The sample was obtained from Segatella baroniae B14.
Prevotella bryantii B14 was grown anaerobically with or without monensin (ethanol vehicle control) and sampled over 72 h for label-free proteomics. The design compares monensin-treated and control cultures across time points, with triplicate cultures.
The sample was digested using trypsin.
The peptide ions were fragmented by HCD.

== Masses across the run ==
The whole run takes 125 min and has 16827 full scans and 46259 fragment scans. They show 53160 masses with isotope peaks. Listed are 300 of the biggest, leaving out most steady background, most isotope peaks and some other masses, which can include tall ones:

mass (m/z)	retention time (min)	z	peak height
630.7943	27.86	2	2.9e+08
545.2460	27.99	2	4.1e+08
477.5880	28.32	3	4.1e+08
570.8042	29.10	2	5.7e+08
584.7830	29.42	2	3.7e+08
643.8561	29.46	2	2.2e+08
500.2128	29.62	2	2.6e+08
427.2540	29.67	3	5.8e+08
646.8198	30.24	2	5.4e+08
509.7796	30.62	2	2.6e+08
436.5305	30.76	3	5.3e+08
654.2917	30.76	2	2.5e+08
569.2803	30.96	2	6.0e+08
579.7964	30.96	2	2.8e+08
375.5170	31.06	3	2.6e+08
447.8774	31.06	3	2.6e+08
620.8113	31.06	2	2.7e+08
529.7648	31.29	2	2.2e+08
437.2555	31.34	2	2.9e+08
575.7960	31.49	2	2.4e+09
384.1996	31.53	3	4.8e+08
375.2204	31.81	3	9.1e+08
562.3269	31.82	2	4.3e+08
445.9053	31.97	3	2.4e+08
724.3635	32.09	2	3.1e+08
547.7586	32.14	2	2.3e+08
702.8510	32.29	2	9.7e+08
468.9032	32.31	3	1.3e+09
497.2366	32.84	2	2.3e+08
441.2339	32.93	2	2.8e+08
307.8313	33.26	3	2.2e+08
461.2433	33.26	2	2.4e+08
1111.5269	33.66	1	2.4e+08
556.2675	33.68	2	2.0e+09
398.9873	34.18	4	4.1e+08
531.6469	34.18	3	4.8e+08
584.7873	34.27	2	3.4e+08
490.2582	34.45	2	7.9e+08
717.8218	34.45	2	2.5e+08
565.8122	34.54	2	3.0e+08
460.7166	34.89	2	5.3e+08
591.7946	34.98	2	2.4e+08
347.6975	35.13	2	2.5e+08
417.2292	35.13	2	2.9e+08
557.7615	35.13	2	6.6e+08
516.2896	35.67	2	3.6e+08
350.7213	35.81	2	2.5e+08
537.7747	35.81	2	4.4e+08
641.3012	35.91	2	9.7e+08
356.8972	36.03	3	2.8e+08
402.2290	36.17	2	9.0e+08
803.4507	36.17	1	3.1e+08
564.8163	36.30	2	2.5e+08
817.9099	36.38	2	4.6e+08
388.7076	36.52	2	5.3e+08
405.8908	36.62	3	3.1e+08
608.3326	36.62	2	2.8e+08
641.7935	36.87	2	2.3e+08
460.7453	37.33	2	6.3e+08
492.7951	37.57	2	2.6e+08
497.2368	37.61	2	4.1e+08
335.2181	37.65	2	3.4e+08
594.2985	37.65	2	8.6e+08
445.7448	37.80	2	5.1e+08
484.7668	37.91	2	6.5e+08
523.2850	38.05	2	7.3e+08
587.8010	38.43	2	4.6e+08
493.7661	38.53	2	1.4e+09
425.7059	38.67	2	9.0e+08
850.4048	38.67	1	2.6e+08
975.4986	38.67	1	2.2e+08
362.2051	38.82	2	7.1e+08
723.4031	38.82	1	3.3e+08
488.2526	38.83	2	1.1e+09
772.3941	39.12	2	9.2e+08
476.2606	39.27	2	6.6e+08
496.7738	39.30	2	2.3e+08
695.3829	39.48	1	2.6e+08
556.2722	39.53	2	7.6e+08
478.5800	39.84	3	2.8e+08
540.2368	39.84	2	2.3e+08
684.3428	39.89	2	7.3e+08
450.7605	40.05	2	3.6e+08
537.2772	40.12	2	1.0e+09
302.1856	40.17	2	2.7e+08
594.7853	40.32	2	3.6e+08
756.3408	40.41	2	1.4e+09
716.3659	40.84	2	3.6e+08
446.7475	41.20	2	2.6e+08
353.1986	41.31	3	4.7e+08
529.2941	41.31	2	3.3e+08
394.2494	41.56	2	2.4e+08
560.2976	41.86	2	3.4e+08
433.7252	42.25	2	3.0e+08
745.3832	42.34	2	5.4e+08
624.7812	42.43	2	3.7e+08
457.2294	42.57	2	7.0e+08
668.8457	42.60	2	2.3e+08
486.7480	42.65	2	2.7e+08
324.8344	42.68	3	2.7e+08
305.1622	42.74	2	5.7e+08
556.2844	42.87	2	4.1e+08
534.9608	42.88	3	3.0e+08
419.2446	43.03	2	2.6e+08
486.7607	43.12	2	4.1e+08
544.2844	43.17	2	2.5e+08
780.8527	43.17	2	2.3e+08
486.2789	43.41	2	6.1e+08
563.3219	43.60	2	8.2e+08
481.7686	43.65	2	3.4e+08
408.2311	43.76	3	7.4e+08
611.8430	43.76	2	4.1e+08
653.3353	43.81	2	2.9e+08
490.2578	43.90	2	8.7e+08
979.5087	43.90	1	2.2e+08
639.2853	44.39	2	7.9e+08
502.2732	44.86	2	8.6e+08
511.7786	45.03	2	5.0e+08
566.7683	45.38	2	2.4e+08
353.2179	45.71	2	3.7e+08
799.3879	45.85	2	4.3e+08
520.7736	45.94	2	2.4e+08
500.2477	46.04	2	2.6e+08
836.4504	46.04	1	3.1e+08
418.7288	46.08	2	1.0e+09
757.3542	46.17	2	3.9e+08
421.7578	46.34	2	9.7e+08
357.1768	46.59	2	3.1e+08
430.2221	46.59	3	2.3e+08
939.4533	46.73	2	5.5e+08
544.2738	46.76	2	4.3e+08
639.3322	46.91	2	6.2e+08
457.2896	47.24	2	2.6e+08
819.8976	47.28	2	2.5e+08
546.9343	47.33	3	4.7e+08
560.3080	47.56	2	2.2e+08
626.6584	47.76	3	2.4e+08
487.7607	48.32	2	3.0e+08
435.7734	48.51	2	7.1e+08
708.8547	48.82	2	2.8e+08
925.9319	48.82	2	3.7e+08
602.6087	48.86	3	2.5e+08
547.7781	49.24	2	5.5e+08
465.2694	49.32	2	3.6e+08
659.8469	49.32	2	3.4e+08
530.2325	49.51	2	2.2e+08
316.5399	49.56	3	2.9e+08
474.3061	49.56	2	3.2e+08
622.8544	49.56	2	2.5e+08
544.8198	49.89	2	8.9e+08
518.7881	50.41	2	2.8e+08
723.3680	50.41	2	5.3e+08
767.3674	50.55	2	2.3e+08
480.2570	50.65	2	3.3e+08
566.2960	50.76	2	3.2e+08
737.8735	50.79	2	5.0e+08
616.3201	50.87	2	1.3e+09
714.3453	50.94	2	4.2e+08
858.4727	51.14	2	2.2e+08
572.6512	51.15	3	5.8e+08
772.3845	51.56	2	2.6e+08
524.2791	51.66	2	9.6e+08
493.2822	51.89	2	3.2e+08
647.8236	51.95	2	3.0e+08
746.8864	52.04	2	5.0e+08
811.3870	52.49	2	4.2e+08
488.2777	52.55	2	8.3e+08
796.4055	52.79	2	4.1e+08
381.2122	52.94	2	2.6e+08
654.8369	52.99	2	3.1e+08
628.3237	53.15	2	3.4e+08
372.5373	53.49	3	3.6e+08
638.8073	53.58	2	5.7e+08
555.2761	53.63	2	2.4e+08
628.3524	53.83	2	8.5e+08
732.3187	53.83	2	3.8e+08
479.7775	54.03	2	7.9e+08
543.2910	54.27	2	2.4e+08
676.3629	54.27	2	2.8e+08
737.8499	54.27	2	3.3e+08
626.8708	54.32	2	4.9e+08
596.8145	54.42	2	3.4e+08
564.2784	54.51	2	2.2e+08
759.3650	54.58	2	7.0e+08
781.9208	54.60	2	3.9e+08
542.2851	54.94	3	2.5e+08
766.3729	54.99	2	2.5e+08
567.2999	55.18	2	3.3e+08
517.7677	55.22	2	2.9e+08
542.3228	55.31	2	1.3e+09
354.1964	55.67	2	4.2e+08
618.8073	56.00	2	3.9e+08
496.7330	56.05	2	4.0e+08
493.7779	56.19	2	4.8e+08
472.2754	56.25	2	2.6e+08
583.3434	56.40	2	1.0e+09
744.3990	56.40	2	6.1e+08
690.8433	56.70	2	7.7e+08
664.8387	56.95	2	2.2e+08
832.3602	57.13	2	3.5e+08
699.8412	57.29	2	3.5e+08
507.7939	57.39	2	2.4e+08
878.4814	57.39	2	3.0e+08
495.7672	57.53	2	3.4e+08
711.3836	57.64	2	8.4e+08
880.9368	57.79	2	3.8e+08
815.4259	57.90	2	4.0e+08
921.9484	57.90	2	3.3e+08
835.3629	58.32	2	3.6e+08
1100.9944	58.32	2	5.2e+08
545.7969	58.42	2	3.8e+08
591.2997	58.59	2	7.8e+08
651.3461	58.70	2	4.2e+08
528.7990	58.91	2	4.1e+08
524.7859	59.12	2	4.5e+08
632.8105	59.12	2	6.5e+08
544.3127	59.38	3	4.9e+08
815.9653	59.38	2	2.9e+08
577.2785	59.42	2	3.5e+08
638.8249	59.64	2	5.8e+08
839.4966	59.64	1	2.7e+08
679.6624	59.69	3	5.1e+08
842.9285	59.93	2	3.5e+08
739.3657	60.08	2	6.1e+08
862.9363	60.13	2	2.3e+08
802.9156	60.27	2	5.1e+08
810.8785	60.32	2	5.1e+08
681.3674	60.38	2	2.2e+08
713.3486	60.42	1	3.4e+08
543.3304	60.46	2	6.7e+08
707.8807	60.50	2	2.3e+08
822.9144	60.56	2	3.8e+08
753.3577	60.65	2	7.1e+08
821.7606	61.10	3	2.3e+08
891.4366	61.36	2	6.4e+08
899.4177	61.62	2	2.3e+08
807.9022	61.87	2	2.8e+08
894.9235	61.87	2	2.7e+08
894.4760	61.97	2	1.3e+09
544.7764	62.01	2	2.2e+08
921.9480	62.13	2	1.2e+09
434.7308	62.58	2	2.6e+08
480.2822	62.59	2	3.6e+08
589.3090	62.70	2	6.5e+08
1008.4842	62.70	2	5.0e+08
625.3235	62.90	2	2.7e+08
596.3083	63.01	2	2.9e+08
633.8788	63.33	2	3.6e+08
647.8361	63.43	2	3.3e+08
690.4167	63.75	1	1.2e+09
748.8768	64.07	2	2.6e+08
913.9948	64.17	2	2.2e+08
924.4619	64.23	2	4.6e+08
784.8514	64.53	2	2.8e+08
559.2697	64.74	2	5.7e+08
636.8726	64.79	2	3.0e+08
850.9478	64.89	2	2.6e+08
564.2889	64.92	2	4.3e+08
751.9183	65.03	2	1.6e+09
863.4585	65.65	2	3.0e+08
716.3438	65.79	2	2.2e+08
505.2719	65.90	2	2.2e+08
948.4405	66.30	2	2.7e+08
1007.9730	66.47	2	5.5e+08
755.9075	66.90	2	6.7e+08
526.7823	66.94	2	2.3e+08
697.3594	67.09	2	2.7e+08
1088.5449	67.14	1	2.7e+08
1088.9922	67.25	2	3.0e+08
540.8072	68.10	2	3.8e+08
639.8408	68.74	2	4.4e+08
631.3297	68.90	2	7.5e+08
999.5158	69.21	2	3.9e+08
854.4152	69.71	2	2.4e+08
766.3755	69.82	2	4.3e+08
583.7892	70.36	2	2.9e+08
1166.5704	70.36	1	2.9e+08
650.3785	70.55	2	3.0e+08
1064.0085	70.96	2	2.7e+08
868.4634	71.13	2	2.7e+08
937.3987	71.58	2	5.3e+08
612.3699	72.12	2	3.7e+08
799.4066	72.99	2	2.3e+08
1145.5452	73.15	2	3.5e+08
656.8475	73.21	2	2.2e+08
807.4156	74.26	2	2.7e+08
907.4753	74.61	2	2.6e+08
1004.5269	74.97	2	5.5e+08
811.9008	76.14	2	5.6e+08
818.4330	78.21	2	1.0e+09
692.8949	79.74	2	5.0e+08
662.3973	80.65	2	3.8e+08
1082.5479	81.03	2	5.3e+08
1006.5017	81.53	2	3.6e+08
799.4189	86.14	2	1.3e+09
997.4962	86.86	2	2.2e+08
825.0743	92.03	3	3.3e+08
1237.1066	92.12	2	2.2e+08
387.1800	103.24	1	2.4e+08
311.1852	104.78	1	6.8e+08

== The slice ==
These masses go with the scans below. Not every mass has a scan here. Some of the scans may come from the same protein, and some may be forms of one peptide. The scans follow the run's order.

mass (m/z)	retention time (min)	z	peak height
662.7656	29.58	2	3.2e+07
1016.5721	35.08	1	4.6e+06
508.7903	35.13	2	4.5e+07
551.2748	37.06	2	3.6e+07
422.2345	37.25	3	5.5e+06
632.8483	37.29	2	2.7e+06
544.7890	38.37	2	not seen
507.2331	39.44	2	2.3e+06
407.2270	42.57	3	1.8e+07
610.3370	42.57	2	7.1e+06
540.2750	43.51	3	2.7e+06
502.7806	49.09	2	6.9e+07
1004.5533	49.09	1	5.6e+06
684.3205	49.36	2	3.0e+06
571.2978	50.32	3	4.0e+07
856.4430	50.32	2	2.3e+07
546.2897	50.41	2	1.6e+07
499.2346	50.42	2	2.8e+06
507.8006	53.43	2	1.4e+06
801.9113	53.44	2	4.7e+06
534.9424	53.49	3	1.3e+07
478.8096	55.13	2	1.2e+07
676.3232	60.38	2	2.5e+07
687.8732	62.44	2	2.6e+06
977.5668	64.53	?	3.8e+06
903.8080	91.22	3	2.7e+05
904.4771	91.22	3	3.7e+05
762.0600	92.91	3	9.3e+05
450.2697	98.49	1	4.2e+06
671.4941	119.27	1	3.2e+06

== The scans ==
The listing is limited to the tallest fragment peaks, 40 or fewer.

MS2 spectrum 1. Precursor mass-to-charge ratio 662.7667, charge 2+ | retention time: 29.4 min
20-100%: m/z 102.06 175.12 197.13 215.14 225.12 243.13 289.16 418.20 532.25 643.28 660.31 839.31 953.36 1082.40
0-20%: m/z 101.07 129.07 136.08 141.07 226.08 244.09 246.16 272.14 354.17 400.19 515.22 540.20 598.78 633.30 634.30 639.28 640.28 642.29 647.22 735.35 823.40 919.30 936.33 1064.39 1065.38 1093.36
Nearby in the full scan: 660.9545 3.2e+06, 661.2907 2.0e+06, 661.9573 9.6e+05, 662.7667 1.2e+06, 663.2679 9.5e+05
Top candidate: unidentified

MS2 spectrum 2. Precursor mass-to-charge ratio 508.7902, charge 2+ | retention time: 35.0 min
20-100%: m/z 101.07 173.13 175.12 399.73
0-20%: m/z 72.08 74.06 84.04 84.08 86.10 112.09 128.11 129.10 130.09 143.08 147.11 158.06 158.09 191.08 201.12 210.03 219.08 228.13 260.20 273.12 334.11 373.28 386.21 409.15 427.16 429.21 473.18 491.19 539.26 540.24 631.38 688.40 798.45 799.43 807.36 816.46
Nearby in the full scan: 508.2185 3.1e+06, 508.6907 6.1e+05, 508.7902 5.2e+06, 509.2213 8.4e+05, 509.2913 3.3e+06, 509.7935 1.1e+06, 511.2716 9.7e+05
Top candidate: TVQGGSNIIK
Confidence: 99%
Ions assigned: 173.13 (a2) | 399.73 (y8-18^2) | 101.07 (imm. Q) | 688.40 (y7) | 201.12 (b2) | 799.43 (y8-17) | 147.11 (y1) | 816.46 (y8) | 84.04 (imm. Q-17) | 260.20 (y2) | 129.10 (y1-18) | 72.08 (imm. V) | 86.10 (imm. L/I) | 130.09 (y1-17) | 798.45 (y8-18) | 84.08 (imm. K-17) | 631.38 (y6) | 74.06 (a1) | 228.13 (internal VQ) | 373.28 (y3)

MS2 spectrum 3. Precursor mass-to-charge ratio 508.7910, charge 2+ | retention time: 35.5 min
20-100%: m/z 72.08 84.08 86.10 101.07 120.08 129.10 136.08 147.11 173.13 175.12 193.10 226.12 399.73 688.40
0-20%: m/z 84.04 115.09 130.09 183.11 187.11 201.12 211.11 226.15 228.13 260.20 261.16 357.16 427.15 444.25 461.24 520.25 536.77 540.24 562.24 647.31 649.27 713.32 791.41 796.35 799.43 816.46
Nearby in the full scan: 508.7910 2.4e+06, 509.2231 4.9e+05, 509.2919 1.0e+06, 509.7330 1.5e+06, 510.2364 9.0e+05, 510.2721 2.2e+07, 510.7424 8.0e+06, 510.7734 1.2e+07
The same precursor as scan 2 and at about the same time. Recurring here: scan 2's b2, y1, y2, y7 and y8.
Top candidate: TVQGGSNIIK
Confidence: 90%
Ions assigned: 173.13 (a2) | 86.10 (imm. L/I) | 129.10 (y1-18) | 147.11 (y1) | 101.07 (imm. Q) | 84.08 (imm. K-17) | 688.40 (y7) | 399.73 (y8-18^2) | 72.08 (imm. V) | 201.12 (b2) | 799.43 (y8-17) | 816.46 (y8) | 228.13 (internal VQ) | 84.04 (imm. Q-17) | 130.09 (y1-17) | 183.11 (b2-18) | 260.20 (y2)

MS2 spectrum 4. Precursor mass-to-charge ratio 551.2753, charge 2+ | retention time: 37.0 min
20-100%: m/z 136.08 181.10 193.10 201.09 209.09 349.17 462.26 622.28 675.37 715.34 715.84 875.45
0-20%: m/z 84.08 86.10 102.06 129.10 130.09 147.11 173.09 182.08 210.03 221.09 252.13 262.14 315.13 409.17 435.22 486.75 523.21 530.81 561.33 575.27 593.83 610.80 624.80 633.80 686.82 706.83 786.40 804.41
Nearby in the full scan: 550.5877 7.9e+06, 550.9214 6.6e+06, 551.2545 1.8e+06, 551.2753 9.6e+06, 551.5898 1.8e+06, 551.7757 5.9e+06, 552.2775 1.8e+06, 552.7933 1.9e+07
Top candidate: EPAENVISDK
Confidence: 99%
Ions assigned: 349.17 (y3) | 209.09 (b2-18) | 462.26 (y4) | 675.37 (y6) | 201.09 (internal AE) | 622.28 (b6-18) | 875.45 (y8) | 147.11 (y1) | 561.33 (y5) | 523.21 (b5-18) | 262.14 (y2) | 804.41 (y7) | 315.13 (internal AEN) | 129.10 (y1-18) | 486.75 (y9^2) | 173.09 (internal AE-28) | 84.08 (imm. K-17) | 130.09 (y1-17) | 102.06 (a1) | 786.40 (y7-18) | 409.17 (b4-18) | 86.10 (imm. L/I)

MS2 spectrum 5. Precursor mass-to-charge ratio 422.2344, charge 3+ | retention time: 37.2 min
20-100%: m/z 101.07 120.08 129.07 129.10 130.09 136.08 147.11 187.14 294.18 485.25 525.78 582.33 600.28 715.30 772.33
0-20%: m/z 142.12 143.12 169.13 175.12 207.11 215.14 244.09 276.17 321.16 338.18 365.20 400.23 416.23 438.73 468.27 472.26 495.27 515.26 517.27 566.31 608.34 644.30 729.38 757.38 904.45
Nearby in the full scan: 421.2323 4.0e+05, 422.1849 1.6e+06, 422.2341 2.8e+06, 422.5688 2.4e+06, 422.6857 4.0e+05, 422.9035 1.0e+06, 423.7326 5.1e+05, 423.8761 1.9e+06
Top candidate: TIDRKDEIFK
Confidence: 99%
Ions assigned: 187.14 (a2) | 525.78 (y8^2) | 129.10 (y1-18) | 147.11 (y1) | 120.08 (imm. F) | 130.09 (y1-17) | 294.18 (y2) | 582.33 (y9^2) | 729.38 (b6) | 468.27 (y7^2) | 365.20 (b6^2) | 515.26 (internal DRKD) | 215.14 (b2) | 517.27 (y8-17^2) | 416.23 (precursor-18^3) | 400.23 (internal DRK) | 276.17 (y2-18)
Probably co-isolated: AGDDFYR (2+, m/z 422.19): 129.07 (b2) | 175.12 (y1) | 244.09 (b3) | 338.18 (y2) | 485.25 (y3) | 600.28 (y4) | 715.30 (y5) | 772.33 (y6)

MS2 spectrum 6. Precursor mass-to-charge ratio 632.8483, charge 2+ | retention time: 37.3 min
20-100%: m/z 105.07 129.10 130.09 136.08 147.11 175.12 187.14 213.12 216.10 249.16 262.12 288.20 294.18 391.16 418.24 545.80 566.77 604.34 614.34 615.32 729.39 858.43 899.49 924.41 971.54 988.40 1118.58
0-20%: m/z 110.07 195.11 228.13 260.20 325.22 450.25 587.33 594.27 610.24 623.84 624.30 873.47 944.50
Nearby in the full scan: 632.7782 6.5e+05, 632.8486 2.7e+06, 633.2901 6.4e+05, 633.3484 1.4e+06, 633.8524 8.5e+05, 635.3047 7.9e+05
The same neutral mass as scan 5, in a different charge state and at about the same time. Shared peaks include that scan's b6, y1 and y2.
Top candidate: TIDRKDEIFK
Confidence: 90%
Ions assigned: 129.10 (y1-18) | 147.11 (y1) | 294.18 (y2) | 130.09 (y1-17) | 858.43 (b7) | 1118.58 (b9) | 187.14 (a2) | 729.39 (b6) | 623.84 (precursor-18^2)

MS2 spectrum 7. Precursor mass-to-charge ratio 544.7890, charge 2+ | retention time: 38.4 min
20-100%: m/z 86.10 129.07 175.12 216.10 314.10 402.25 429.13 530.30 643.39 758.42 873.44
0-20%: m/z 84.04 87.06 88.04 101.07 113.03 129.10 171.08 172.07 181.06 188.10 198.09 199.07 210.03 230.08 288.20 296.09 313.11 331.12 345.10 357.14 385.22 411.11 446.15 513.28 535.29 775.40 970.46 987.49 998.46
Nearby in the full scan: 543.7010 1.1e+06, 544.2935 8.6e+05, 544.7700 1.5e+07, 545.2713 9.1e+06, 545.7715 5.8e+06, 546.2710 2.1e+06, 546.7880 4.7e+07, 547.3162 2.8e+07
Top candidate: TENLQTNLR
Confidence: 40%
Other candidates: TENLTQNLR - 25%; TNELQTNLR - 25%
The peaks leave doubt about the order of one residue pair.
Ions assigned under the best match: 402.25 (y3) | 175.12 (y1) | 86.10 (imm. L/I) | 288.20 (y2) | 84.04 (imm. E-18) | 87.06 (imm. N) | 385.22 (y3-17) | 101.07 (imm. Q)

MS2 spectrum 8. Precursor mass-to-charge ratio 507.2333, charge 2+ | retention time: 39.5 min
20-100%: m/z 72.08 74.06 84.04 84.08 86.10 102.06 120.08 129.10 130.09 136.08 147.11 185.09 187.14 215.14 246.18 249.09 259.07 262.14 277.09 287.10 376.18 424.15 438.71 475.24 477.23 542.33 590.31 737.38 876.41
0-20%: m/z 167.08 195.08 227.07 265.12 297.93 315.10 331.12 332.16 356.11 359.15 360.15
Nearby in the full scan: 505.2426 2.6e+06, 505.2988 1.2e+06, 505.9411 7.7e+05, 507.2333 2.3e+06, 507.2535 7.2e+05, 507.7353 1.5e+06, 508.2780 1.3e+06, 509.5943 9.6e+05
Top candidate: M[Oxidation]EFLTNDK
Confidence: 99%
Ions assigned: 477.23 (y4) | 129.10 (y1-18) | 590.31 (y5) | 84.08 (imm. K-17) | 86.10 (imm. L/I) | 737.38 (y6) | 74.06 (imm. T) | 147.11 (y1) | 475.24 (precursor-64^2) | 249.09 (a2) | 187.14 (internal LT-28) | 120.08 (imm. F) | 277.09 (b2) | 376.18 (y3) | 130.09 (y1-17) | 262.14 (y2) | 424.15 (b3) | 84.04 (imm. E-18) | 215.14 (internal LT) | 102.06 (imm. E) | 259.07 (b2-18) | 360.15 (b3-64) | 331.12 (internal TND) | 359.15 (y3-17)

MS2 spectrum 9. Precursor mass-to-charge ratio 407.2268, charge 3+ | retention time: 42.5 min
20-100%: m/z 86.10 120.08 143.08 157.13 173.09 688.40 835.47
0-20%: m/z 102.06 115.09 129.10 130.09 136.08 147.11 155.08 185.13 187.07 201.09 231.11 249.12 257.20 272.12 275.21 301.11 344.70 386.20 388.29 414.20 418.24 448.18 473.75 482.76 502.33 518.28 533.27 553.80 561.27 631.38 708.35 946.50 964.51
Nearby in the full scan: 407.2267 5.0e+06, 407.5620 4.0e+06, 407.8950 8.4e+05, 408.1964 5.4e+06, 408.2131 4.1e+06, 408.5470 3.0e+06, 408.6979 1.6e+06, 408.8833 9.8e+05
Top candidate: IAAEFGENIKK
Confidence: 99%
Ions assigned: 86.10 (imm. L/I) | 835.47 (y7) | 688.40 (y6) | 157.13 (a2) | 120.08 (imm. F) | 143.08 (internal AA) | 173.09 (internal AE-28) | 115.09 (internal AA-28) | 201.09 (internal AE) | 129.10 (y1-18) | 473.75 (y8-18^2) | 185.13 (b2) | 102.06 (imm. E) | 147.11 (y1) | 418.24 (y7^2) | 275.21 (y2) | 272.12 (internal AAE) | 130.09 (y1-17) | 964.51 (y8) | 301.11 (internal GEN) | 502.33 (y4) | 518.28 (y9^2) | 553.80 (y10^2) | 187.07 (internal GE) | 631.38 (y5) | 448.18 (internal FGEN) | 414.20 (internal GENI) | 482.76 (y8^2) | 388.29 (y3) | 946.50 (y8-18) | 344.70 (y6^2) | 257.20 (y2-18)

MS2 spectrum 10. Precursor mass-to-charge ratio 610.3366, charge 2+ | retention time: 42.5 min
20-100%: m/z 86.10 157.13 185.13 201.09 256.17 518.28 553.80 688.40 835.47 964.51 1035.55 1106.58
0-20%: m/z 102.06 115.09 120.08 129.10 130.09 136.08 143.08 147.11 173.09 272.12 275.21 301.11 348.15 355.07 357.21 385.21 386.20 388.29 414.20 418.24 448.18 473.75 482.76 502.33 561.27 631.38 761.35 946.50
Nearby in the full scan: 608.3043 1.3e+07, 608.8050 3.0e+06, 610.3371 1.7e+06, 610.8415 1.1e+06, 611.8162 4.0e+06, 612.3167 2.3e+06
Same neutral mass as scan 9, in a different charge state and at about the same time. Shared peaks include that scan's y5, y6, y7, y7^2, y8, y8^2, y9^2 and y10^2.
Top candidate: IAAEFGENIKK
Confidence: 99%
Ions assigned: 86.10 (imm. L/I) | 185.13 (b2) | 835.47 (y7) | 157.13 (a2) | 1035.55 (y9) | 688.40 (y6) | 1106.58 (y10) | 964.51 (y8) | 256.17 (b3) | 553.80 (y10^2) | 518.28 (y9^2) | 201.09 (internal AE) | 129.10 (y1-18) | 275.21 (y2) | 147.11 (y1) | 473.75 (y8-18^2) | 173.09 (internal AE-28) | 272.12 (internal AAE) | 418.24 (y7^2) | 143.08 (internal AA) | 502.33 (y4) | 120.08 (imm. F) | 130.09 (y1-17) | 301.11 (internal GEN) | 385.21 (b4) | 946.50 (y8-18) | 115.09 (internal AA-28) | 482.76 (y8^2) | 102.06 (imm. E) | 357.21 (a4) | 448.18 (internal FGEN) | 631.38 (y5) | 414.20 (internal GENI) | 388.29 (y3) | 348.15 (internal AEF)

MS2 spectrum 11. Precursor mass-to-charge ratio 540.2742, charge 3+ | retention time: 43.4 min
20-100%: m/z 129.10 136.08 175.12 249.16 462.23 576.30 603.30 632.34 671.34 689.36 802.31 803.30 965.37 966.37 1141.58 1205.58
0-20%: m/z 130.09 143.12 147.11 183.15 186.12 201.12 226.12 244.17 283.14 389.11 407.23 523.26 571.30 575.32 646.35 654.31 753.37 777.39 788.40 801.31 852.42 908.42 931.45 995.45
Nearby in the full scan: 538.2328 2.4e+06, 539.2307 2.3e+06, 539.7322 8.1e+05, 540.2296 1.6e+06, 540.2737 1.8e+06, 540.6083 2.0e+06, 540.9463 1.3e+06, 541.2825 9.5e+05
Top candidate: IDGKPLSEM[Oxidation]GLSAER
Confidence: 99%
Ions assigned: 462.23 (y4) | 632.34 (y6) | 1205.58 (y11) | 1141.58 (y11-64) | 175.12 (y1) | 603.30 (y11^2) | 995.45 (y9) | 931.45 (y9-64) | 575.32 (y5) | 201.12 (a2) | 753.37 (y14^2) | 908.42 (y8)

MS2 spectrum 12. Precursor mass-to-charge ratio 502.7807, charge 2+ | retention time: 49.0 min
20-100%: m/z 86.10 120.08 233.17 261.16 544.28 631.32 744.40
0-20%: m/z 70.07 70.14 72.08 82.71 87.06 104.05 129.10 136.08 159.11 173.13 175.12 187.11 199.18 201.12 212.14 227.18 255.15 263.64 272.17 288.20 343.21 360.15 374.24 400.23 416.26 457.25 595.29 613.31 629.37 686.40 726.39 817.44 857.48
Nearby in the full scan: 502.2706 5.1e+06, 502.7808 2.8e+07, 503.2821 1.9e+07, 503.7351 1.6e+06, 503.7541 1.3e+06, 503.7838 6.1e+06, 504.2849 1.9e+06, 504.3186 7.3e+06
Top candidate: FIISSGGAPR
Confidence: 99%
Ions assigned: 233.17 (a2) | 744.40 (y8) | 631.32 (y7) | 86.10 (imm. L/I) | 120.08 (imm. F) | 261.16 (b2) | 544.28 (y6) | 255.15 (y2-17) | 457.25 (y5) | 201.12 (internal IS) | 173.13 (internal IS-28) | 175.12 (y1) | 272.17 (y2) | 199.18 (internal II-28) | 400.23 (y4) | 726.39 (y8-18) | 263.64 (y6-18^2) | 613.31 (y7-18) | 857.48 (y9) | 70.07 (imm. P) | 374.24 (b3) | 227.18 (internal II) | 343.21 (y3)
Probably co-isolated: SVMGNVQLR (2+, m/z 502.27): 187.11 (b2) | 288.20 (y2) | 416.26 (y3) | 629.37 (y5) | 686.40 (y6) | 817.44 (y7)

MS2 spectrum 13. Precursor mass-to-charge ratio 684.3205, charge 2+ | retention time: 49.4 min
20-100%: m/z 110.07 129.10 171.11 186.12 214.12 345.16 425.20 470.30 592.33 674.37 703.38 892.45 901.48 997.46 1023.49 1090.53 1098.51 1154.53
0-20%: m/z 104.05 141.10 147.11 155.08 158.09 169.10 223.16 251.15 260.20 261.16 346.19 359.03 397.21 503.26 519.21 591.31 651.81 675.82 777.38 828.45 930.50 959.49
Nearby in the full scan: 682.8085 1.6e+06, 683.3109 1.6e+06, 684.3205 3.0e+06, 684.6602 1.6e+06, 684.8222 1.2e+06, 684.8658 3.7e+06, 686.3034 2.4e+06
Top candidate: NVMMAM[Oxidation]PTTIDK
Confidence: 90%
Ions assigned: 186.12 (a2) | 214.12 (b2) | 674.37 (y6) | 129.10 (y1-18) | 1154.53 (y10) | 1023.49 (y9) | 1090.53 (y10-64) | 345.16 (b3) | 892.45 (y8) | 147.11 (y1) | 104.05 (imm. M) | 828.45 (y8-64) | 959.49 (y9-64)
Probably co-isolated: VAVTGYADAGTGSAK (2+, m/z 684.34): 171.11 (b2) | 591.31 (b6) | 777.38 (b8) | 997.46 (y11) | 1098.51 (y12)

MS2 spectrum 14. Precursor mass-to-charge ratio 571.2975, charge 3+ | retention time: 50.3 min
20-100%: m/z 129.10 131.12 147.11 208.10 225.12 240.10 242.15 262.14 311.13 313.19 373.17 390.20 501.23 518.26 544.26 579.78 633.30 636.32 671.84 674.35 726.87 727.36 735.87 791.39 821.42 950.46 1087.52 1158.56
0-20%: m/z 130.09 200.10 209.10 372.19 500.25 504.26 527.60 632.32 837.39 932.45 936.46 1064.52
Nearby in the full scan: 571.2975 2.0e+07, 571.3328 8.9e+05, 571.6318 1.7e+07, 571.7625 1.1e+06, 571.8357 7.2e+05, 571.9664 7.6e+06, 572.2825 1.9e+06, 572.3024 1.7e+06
Top candidate: LQQALAHEFGVQQDK
Confidence: 99%
Ions assigned: 727.36 (y13-17^2) | 821.42 (y7) | 950.46 (y8) | 242.15 (b2) | 544.26 (y9^2) | 674.35 (y6) | 791.39 (y14-17^2) | 1087.52 (y9) | 671.84 (y12^2) | 726.87 (y13-18^2) | 225.12 (b2-17) | 1158.56 (y10) | 501.23 (y4-17) | 579.78 (y10^2) | 262.14 (y2) | 518.26 (y4) | 735.87 (y13^2) | 129.10 (y1-18) | 390.20 (y3) | 373.17 (y3-17) | 147.11 (y1) | 636.32 (y11^2) | 313.19 (internal QAL) | 209.10 (internal AH) | 500.25 (y4-18) | 200.10 (internal QA) | 130.09 (y1-17) | 932.45 (y8-18)

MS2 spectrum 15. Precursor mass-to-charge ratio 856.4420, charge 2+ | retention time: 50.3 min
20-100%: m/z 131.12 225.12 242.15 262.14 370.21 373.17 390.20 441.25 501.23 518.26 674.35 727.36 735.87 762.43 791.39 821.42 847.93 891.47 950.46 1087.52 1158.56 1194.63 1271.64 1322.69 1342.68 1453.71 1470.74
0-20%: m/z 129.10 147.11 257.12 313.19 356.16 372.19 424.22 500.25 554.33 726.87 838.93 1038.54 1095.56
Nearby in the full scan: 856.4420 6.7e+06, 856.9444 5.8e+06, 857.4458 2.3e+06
Same neutral mass as scan 14, at another charge and at about the same time. The peaks in common include that scan's y3, y4, y6, y7, y8, y9, y10 and y13^2.
Top candidate: LQQALAHEFGVQQDK
Confidence: 99%
Ions assigned: 1087.52 (y9) | 1158.56 (y10) | 242.15 (b2) | 821.42 (y7) | 441.25 (b4) | 950.46 (y8) | 370.21 (b3) | 674.35 (y6) | 1271.64 (y11) | 1342.68 (y12) | 727.36 (y13-17^2) | 1194.63 (b11) | 518.26 (y4) | 262.14 (y2) | 501.23 (y4-17) | 891.47 (b8) | 735.87 (y13^2) | 791.39 (y14-17^2) | 390.20 (y3) | 762.43 (b7) | 1453.71 (y13-17) | 373.17 (y3-17) | 1322.69 (b12) | 1470.74 (y13) | 847.93 (precursor-17^2) | 225.12 (b2-17) | 726.87 (y13-18^2) | 424.22 (b4-17) | 500.25 (y4-18) | 313.19 (internal QAL) | 1038.54 (b9) | 1095.56 (b10) | 147.11 (y1) | 257.12 (internal QQ) | 372.19 (y3-18) | 129.10 (y1-18) | 554.33 (b5)

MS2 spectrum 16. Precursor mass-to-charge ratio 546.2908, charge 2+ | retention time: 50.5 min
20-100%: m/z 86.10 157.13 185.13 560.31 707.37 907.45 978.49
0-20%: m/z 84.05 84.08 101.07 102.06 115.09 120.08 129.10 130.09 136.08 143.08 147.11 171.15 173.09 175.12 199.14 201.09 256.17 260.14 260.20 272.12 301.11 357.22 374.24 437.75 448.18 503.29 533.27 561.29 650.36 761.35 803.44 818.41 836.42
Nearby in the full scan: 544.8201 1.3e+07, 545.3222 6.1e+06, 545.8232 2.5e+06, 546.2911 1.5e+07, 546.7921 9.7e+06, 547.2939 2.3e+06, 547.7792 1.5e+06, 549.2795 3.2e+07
Against scan 9, this peptide measures about 128.09 Da lighter. Recurring here: that scan's b2 and y1. Moved by the same mass: that scan's y3 to 260.20 (y2 here), y4 to 374.24 (y3 here), y5 to 503.29 (y4 here), y6 to 560.31 (y5 here), y7 to 707.37 (y6 here).
Top candidate: IAAEFGENIK
Confidence: 99%
Ions assigned: 86.10 (imm. L/I) | 185.13 (b2) | 157.13 (a2) | 907.45 (y8) | 707.37 (y6) | 978.49 (y9) | 560.31 (y5) | 836.42 (y7) | 256.17 (b3) | 201.09 (internal AE) | 374.24 (y3) | 173.09 (internal AE-28) | 147.11 (y1) | 143.08 (internal AA) | 120.08 (imm. F) | 129.10 (y1-18) | 272.12 (internal AAE) | 301.11 (internal GEN) | 448.18 (internal FGEN) | 357.22 (y3-17) | 818.41 (y7-18) | 84.08 (imm. K-17) | 115.09 (internal AA-28) | 84.05 (imm. E-18) | 130.09 (y1-17) | 102.06 (imm. E) | 260.20 (y2) | 503.29 (y4)

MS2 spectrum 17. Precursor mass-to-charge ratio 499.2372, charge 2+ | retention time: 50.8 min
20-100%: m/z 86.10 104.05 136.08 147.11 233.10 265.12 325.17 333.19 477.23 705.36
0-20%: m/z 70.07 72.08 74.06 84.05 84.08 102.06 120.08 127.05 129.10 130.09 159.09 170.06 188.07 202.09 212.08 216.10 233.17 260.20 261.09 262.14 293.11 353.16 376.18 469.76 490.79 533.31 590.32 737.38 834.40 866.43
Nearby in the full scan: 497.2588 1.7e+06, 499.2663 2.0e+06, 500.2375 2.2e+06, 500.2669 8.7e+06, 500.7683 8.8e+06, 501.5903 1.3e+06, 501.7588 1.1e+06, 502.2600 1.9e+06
Relative to scan 8, the neutral mass is about 15.99 Da lighter. The peaks in common include scan 8's y1, y2, y3, y4, y5 and y6. Shifted by that mass: that scan's b2 to 261.09.
Top candidate: MEFLTNDK
Confidence: 99%
Ions assigned: 104.05 (imm. M) | 233.10 (a2) | 86.10 (imm. L/I) | 147.11 (y1) | 477.23 (y4) | 261.09 (b2) | 129.10 (y1-18) | 737.38 (y6) | 84.08 (imm. K-17) | 120.08 (imm. F) | 130.09 (y1-17) | 590.32 (y5) | 262.14 (y2) | 376.18 (y3) | 102.06 (imm. E) | 866.43 (y7) | 84.05 (imm. E-18) | 74.06 (imm. T)

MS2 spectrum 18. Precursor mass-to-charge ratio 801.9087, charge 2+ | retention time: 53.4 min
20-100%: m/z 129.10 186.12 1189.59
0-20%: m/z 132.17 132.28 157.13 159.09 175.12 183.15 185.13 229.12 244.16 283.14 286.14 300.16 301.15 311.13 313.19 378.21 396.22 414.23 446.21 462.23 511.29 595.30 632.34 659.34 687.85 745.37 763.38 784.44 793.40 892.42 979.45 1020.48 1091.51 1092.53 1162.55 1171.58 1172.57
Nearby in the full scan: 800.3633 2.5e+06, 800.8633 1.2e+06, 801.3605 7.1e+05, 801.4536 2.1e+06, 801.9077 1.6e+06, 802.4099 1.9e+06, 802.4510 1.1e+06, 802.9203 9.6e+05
Compared with scan 11, this peptide measures about 16.00 Da lighter. Recurring here: that scan's y1, y4 and y6. Moved by the same mass, divided by the ion's charge: that scan's y8 to 892.42, y9 to 979.45, y11 to 1189.59, y11^2 to 595.30, y14^2 to 745.37.
Top candidate: IDGKPLSEMGLSAER
Confidence: 99%
Ions assigned: 1189.59 (y11) | 186.12 (internal GK) | 979.45 (y9) | 301.15 (internal DGK) | 595.30 (y11^2) | 763.38 (y7) | 687.85 (y13^2) | 396.22 (b4-18) | 1092.53 (y10) | 632.34 (y6) | 892.42 (y8) | 414.23 (b4) | 745.37 (y14^2) | 175.12 (y1) | 229.12 (b2) | 286.14 (b3) | 462.23 (y4) | 659.34 (y12^2) | 511.29 (b5) | 1172.57 (y11-17) | 1171.58 (y11-18) | 793.40 (precursor-17^2)

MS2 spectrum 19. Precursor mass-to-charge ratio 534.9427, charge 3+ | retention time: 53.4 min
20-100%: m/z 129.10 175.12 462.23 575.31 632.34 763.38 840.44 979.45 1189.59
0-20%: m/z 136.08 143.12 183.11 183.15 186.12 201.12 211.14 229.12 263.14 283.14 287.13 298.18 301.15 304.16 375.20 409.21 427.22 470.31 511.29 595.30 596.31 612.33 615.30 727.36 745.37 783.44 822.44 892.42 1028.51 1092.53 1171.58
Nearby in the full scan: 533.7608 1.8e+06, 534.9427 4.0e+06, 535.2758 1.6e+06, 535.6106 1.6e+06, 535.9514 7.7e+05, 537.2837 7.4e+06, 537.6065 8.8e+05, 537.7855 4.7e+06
Same neutral mass as scan 18, in a different charge state and at about the same time. Shared peaks include that scan's y6, y7, y8, y9, y10, y11, y11^2 and y14^2.
Top candidate: IDGKPLSEMGLSAER
Confidence: 99%
Ions assigned: 632.34 (y6) | 462.23 (y4) | 1189.59 (y11) | 763.38 (y7) | 979.45 (y9) | 575.31 (y5) | 175.12 (y1) | 840.44 (b8) | 595.30 (y11^2) | 375.20 (y3) | 183.15 (internal PL-28) | 201.12 (a2) | 186.12 (internal GK) | 427.22 (internal PLSE) | 745.37 (y14^2) | 892.42 (y8) | 229.12 (b2) | 211.14 (internal PL) | 1092.53 (y10) | 1028.51 (b10) | 1171.58 (y11-18) | 298.18 (internal PLS) | 511.29 (b5) | 304.16 (y2) | 301.15 (internal DGK) | 822.44 (b8-18) | 287.13 (y2-17)

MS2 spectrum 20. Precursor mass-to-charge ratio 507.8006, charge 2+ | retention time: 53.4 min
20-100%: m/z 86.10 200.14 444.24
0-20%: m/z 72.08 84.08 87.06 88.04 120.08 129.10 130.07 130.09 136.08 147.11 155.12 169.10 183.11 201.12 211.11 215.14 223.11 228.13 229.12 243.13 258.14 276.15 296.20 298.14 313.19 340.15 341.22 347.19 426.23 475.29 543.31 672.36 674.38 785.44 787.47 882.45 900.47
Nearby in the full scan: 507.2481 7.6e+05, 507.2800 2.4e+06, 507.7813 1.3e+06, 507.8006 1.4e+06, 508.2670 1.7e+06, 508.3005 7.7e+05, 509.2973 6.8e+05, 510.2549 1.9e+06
Top candidate: NIIAQLQSK
Confidence: 98%
Ions assigned: 86.10 (imm. L/I) | 200.14 (a2) | 228.13 (b2) | 787.47 (y7) | 674.38 (y6) | 129.10 (y1-18) | 147.11 (y1) | 84.08 (imm. K-17) | 313.19 (internal IAQ) | 130.09 (y1-17) | 475.29 (y4) | 341.22 (b3) | 211.11 (b2-17) | 87.06 (a1)

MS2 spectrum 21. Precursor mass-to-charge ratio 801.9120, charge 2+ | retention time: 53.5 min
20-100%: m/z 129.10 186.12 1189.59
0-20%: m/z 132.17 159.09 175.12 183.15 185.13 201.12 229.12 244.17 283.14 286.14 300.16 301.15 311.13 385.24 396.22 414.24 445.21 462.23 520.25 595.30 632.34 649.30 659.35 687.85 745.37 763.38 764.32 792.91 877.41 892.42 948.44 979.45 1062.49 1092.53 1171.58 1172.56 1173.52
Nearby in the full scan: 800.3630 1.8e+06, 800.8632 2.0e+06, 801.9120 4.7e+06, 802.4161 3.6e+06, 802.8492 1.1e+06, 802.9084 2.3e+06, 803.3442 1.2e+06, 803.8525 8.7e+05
Same neutral mass as scan 19, at another charge and at about the same time. Recurring here: that scan's y6, y7, y8, y9, y10, y11, y11^2 and y14^2.
Top candidate: IDGKPLSEMGLSAER
Confidence: 99%
Ions assigned: 1189.59 (y11) | 186.12 (internal GK) | 979.45 (y9) | 595.30 (y11^2) | 301.15 (internal DGK) | 687.85 (y13^2) | 763.38 (y7) | 1092.53 (y10) | 396.22 (b4-18) | 632.34 (y6) | 892.42 (y8) | 745.37 (y14^2) | 414.24 (b4) | 229.12 (b2) | 175.12 (y1) | 201.12 (a2) | 1172.56 (y11-17) | 659.35 (y12^2) | 286.14 (b3) | 792.91 (precursor-18^2) | 462.23 (y4) | 1171.58 (y11-18)

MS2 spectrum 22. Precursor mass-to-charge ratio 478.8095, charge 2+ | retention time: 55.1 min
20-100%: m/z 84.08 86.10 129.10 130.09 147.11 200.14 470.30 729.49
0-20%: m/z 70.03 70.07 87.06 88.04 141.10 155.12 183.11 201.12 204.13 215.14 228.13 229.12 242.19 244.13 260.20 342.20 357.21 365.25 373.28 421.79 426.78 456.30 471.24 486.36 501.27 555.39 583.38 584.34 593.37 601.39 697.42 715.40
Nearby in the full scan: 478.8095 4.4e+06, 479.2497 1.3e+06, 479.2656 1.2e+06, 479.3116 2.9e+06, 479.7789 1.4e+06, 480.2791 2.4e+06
Top candidate: NIKDLLIK
Confidence: 99%
Ions assigned: 86.10 (imm. L/I) | 200.14 (a2) | 147.11 (y1) | 129.10 (y1-18) | 729.49 (y6) | 84.08 (imm. K-17) | 130.09 (y1-17) | 470.30 (precursor-17^2) | 260.20 (y2) | 201.12 (internal DL-28) | 601.39 (y5) | 583.38 (y5-18) | 697.42 (b6) | 584.34 (b5) | 342.20 (internal DLL) | 229.12 (internal DL) | 486.36 (y4) | 228.13 (b2) | 87.06 (a1) | 421.79 (y7^2) | 357.21 (internal IKD) | 88.04 (imm. D) | 244.13 (internal KD) | 365.25 (y6^2) | 373.28 (y3) | 242.19 (y2-18)

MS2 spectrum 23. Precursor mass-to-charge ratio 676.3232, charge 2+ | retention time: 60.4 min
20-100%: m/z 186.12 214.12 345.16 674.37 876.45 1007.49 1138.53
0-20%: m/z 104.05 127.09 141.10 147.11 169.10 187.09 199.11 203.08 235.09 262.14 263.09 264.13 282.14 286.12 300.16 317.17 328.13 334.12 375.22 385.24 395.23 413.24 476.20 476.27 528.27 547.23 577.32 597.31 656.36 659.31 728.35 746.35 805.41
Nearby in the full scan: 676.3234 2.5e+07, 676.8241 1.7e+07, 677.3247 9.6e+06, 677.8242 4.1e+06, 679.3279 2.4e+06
Against scan 13, the neutral mass is about 15.99 Da lighter. The peaks in common include scan 13's b2, b3, y1 and y6. Moved by the same mass: scan 13's y8 to 876.45, y9 to 1007.49, y10 to 1138.53.
Top candidate: NVMMAMPTTIDK
Confidence: 99%
Ions assigned: 186.12 (a2) | 674.37 (y6) | 214.12 (b2) | 1138.53 (y10) | 876.45 (y8) | 345.16 (b3) | 1007.49 (y9) | 805.41 (y7) | 334.12 (internal MMA) | 528.27 (internal PTTID) | 104.05 (imm. M) | 476.27 (y4) | 263.09 (internal MM) | 262.14 (y2) | 235.09 (internal MM-28) | 656.36 (y6-18) | 375.22 (y3) | 413.24 (internal PTTI) | 328.13 (b3-17) | 577.32 (y5) | 547.23 (b5) | 147.11 (y1) | 203.08 (internal MA) | 476.20 (b4) | 199.11 (internal PT) | 317.17 (a3)

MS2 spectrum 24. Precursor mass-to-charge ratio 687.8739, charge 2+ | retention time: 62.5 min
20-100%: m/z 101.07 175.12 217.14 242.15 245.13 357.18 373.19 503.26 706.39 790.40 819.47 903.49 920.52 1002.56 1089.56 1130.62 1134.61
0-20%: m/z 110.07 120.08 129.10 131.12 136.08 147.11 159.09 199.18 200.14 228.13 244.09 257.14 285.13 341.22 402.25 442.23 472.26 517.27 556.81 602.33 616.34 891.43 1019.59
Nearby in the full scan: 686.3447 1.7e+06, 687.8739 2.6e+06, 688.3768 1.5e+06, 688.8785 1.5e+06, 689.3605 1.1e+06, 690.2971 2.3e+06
Top candidate: MLQVLTSVAQER
Confidence: 99%
Ions assigned: 790.40 (y7) | 903.49 (y8) | 373.19 (b3) | 1002.56 (y9) | 217.14 (a2) | 101.07 (imm. Q) | 503.26 (y4) | 245.13 (b2) | 1130.62 (y10) | 175.12 (y1) | 602.33 (y5) | 472.26 (b4) | 556.81 (y10-18^2) | 200.14 (internal QV-28) | 228.13 (internal QV) | 341.22 (internal LQV)
Probably co-isolated: LQDVTIGYTLPR (2+, m/z 688.38): 242.15 (b2) | 357.18 (b3) | 706.39 (y6) | 819.47 (y7) | 920.52 (y8) | 1019.59 (y9) | 1134.61 (y10)

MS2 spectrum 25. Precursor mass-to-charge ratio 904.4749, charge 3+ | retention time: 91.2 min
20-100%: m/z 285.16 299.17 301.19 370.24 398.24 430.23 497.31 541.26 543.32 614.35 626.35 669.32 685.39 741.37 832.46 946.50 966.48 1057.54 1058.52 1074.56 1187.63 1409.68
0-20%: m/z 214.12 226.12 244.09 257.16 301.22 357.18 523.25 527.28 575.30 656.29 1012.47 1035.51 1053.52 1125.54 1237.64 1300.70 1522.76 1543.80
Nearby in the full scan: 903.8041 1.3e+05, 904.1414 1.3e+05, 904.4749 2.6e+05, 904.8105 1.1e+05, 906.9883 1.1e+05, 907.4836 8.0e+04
Top candidate: VGGAIVEDPQSLDQLLQNFAAIEGPK at M+2
Confidence: 99%
Ions assigned: 946.50 (y9) | 1074.56 (y10) | 1187.63 (y11) | 398.24 (b5) | 685.39 (y7) | 832.46 (y8) | 1057.54 (y10-17) | 614.35 (y6) | 301.19 (y3) | 741.37 (b8) | 285.16 (b4) | 430.23 (y4) | 497.31 (b6) | 299.17 (y6-17^2) | 370.24 (a5) | 541.26 (internal PQSLD) | 543.32 (y5) | 669.32 (internal PQSLDQ) | 626.35 (b7) | 966.48 (b10) | 1409.68 (b14) | 1300.70 (y12) | 1035.51 (b11-18) | 244.09 (internal DQ) | 1522.76 (b15) | 214.12 (b3) | 1053.52 (b11) | 226.12 (internal PQ) | 1543.80 (y14) | 257.16 (a4) | 357.18 (internal LDQ)

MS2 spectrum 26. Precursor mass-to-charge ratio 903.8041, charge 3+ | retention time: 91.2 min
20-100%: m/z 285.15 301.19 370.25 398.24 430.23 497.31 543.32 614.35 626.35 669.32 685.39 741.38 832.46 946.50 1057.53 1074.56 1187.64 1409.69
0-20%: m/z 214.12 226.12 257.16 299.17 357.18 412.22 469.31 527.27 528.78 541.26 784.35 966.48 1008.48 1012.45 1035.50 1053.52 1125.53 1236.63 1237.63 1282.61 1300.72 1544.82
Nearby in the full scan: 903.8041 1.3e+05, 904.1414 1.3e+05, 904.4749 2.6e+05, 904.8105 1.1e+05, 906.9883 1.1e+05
Top candidate: VGGAIVEDPQSLDQLLQNFAAIEGPK
Confidence: 99%
Ions assigned: 1074.56 (y10) | 946.50 (y9) | 1187.64 (y11) | 685.39 (y7) | 398.24 (b5) | 1057.53 (y10-17) | 832.46 (y8) | 430.23 (y4) | 741.38 (b8) | 285.15 (b4) | 614.35 (y6) | 301.19 (y3) | 497.31 (b6) | 370.25 (a5) | 543.32 (y5) | 1409.69 (b14) | 626.35 (b7) | 669.32 (internal PQSLDQ) | 541.26 (internal PQSLD) | 299.17 (y6-17^2) | 257.16 (a4) | 1053.52 (b11) | 1300.72 (y12) | 966.48 (b10) | 1035.50 (b11-18) | 214.12 (b3) | 226.12 (internal PQ) | 528.78 (y10-18^2) | 469.31 (a6) | 357.18 (internal LDQ) | 412.22 (y4-18)

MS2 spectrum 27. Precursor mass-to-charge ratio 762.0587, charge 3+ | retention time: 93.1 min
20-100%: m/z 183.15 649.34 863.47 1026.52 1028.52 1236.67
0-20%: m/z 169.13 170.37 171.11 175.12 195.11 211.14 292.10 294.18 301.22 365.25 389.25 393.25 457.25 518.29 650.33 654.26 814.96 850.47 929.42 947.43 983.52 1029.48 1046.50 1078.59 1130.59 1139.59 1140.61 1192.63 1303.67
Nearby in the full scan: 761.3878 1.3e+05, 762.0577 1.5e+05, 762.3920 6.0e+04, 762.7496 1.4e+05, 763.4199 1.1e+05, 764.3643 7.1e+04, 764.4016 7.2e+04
Top candidate: unknown
Several fragments fit a peptide of similar m/z: GSM[Oxidation]FNTPPVVPIYTLMETLR (3+, m/z 761.39): 175.12 (y1) | 292.10 (b3) | 389.25 (y3) | 518.29 (y4) | 649.34 (y5) | 654.26 (b6) | 863.47 (y7) | 947.43 (b9) | 1026.52 (y8) | 1046.50 (b10) | 1236.67 (y10)

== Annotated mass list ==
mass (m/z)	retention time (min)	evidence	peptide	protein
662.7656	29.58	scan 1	unlabelled	-
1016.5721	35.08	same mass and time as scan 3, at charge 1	TVQGGSNIIK	mdh
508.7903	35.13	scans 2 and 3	TVQGGSNIIK	mdh
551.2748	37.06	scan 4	EPAENVISDK	DUF4468 domain-containing protein (D8DYB2)
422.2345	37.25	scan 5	TIDRKDEIFK	DUF4468 domain-containing protein (D8DYB2)
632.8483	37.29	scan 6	TIDRKDEIFK	DUF4468 domain-containing protein (D8DYB2)
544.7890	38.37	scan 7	TENLQTNLR (only a guess)	Beta-mannosidase (D8DY20), if the peptide is right
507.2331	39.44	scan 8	M[Oxidation]EFLTNDK	mdh
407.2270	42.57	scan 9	IAAEFGENIKK	mdh
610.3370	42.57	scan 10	IAAEFGENIKK	mdh
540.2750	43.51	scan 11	IDGKPLSEM[Oxidation]GLSAER	mdh
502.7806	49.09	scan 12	FIISSGGAPR	mdh
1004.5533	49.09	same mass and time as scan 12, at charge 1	FIISSGGAPR	mdh
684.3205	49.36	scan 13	NVMMAM[Oxidation]PTTIDK	mdh
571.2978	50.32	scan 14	LQQALAHEFGVQQDK	mdh
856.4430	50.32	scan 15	LQQALAHEFGVQQDK	mdh
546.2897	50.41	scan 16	IAAEFGENIK	mdh
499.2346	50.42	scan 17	MEFLTNDK	mdh
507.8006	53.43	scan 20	NIIAQLQSK	argB
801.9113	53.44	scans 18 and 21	IDGKPLSEMGLSAER	mdh
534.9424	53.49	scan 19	IDGKPLSEMGLSAER	mdh
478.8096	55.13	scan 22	NIKDLLIK	DUF4468 domain-containing protein (D8DYB2)
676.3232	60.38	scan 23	NVMMAMPTTIDK	mdh
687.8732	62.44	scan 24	MLQVLTSVAQER	Beta-mannosidase (D8DY20)
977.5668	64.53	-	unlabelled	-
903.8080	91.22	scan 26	VGGAIVEDPQSLDQLLQNFAAIEGPK	argB
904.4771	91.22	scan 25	VGGAIVEDPQSLDQLLQNFAAIEGPK at M+2	argB
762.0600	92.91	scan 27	unlabelled	-
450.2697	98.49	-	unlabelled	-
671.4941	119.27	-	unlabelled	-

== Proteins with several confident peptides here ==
- Scans 2, 3, 8, 9, 10, 11, 12, 13, 14, 15, 16, 17, 18, 19, 21 and 23: 8 peptides of Malate dehydrogenase (mdh, D8DU30, Segatella baroniae). These scans cover residues 1-8, 77-86, 102-112, 156-170, 193-207, 215-224 and 268-279 of its 330 residues.
- Scans 4, 5, 6 and 22: 3 peptides of DUF4468 domain-containing protein (PBR_0165, D8DYB2, Segatella baroniae). These scans cover residues 199-208 and 229-246 of its 246 residues.
- Scans 20, 25 and 26: 2 peptides of Acetylglutamate kinase (argB, D8DXJ0, Segatella baroniae). These scans cover residues 10-35 and 84-92 of its 258 residues.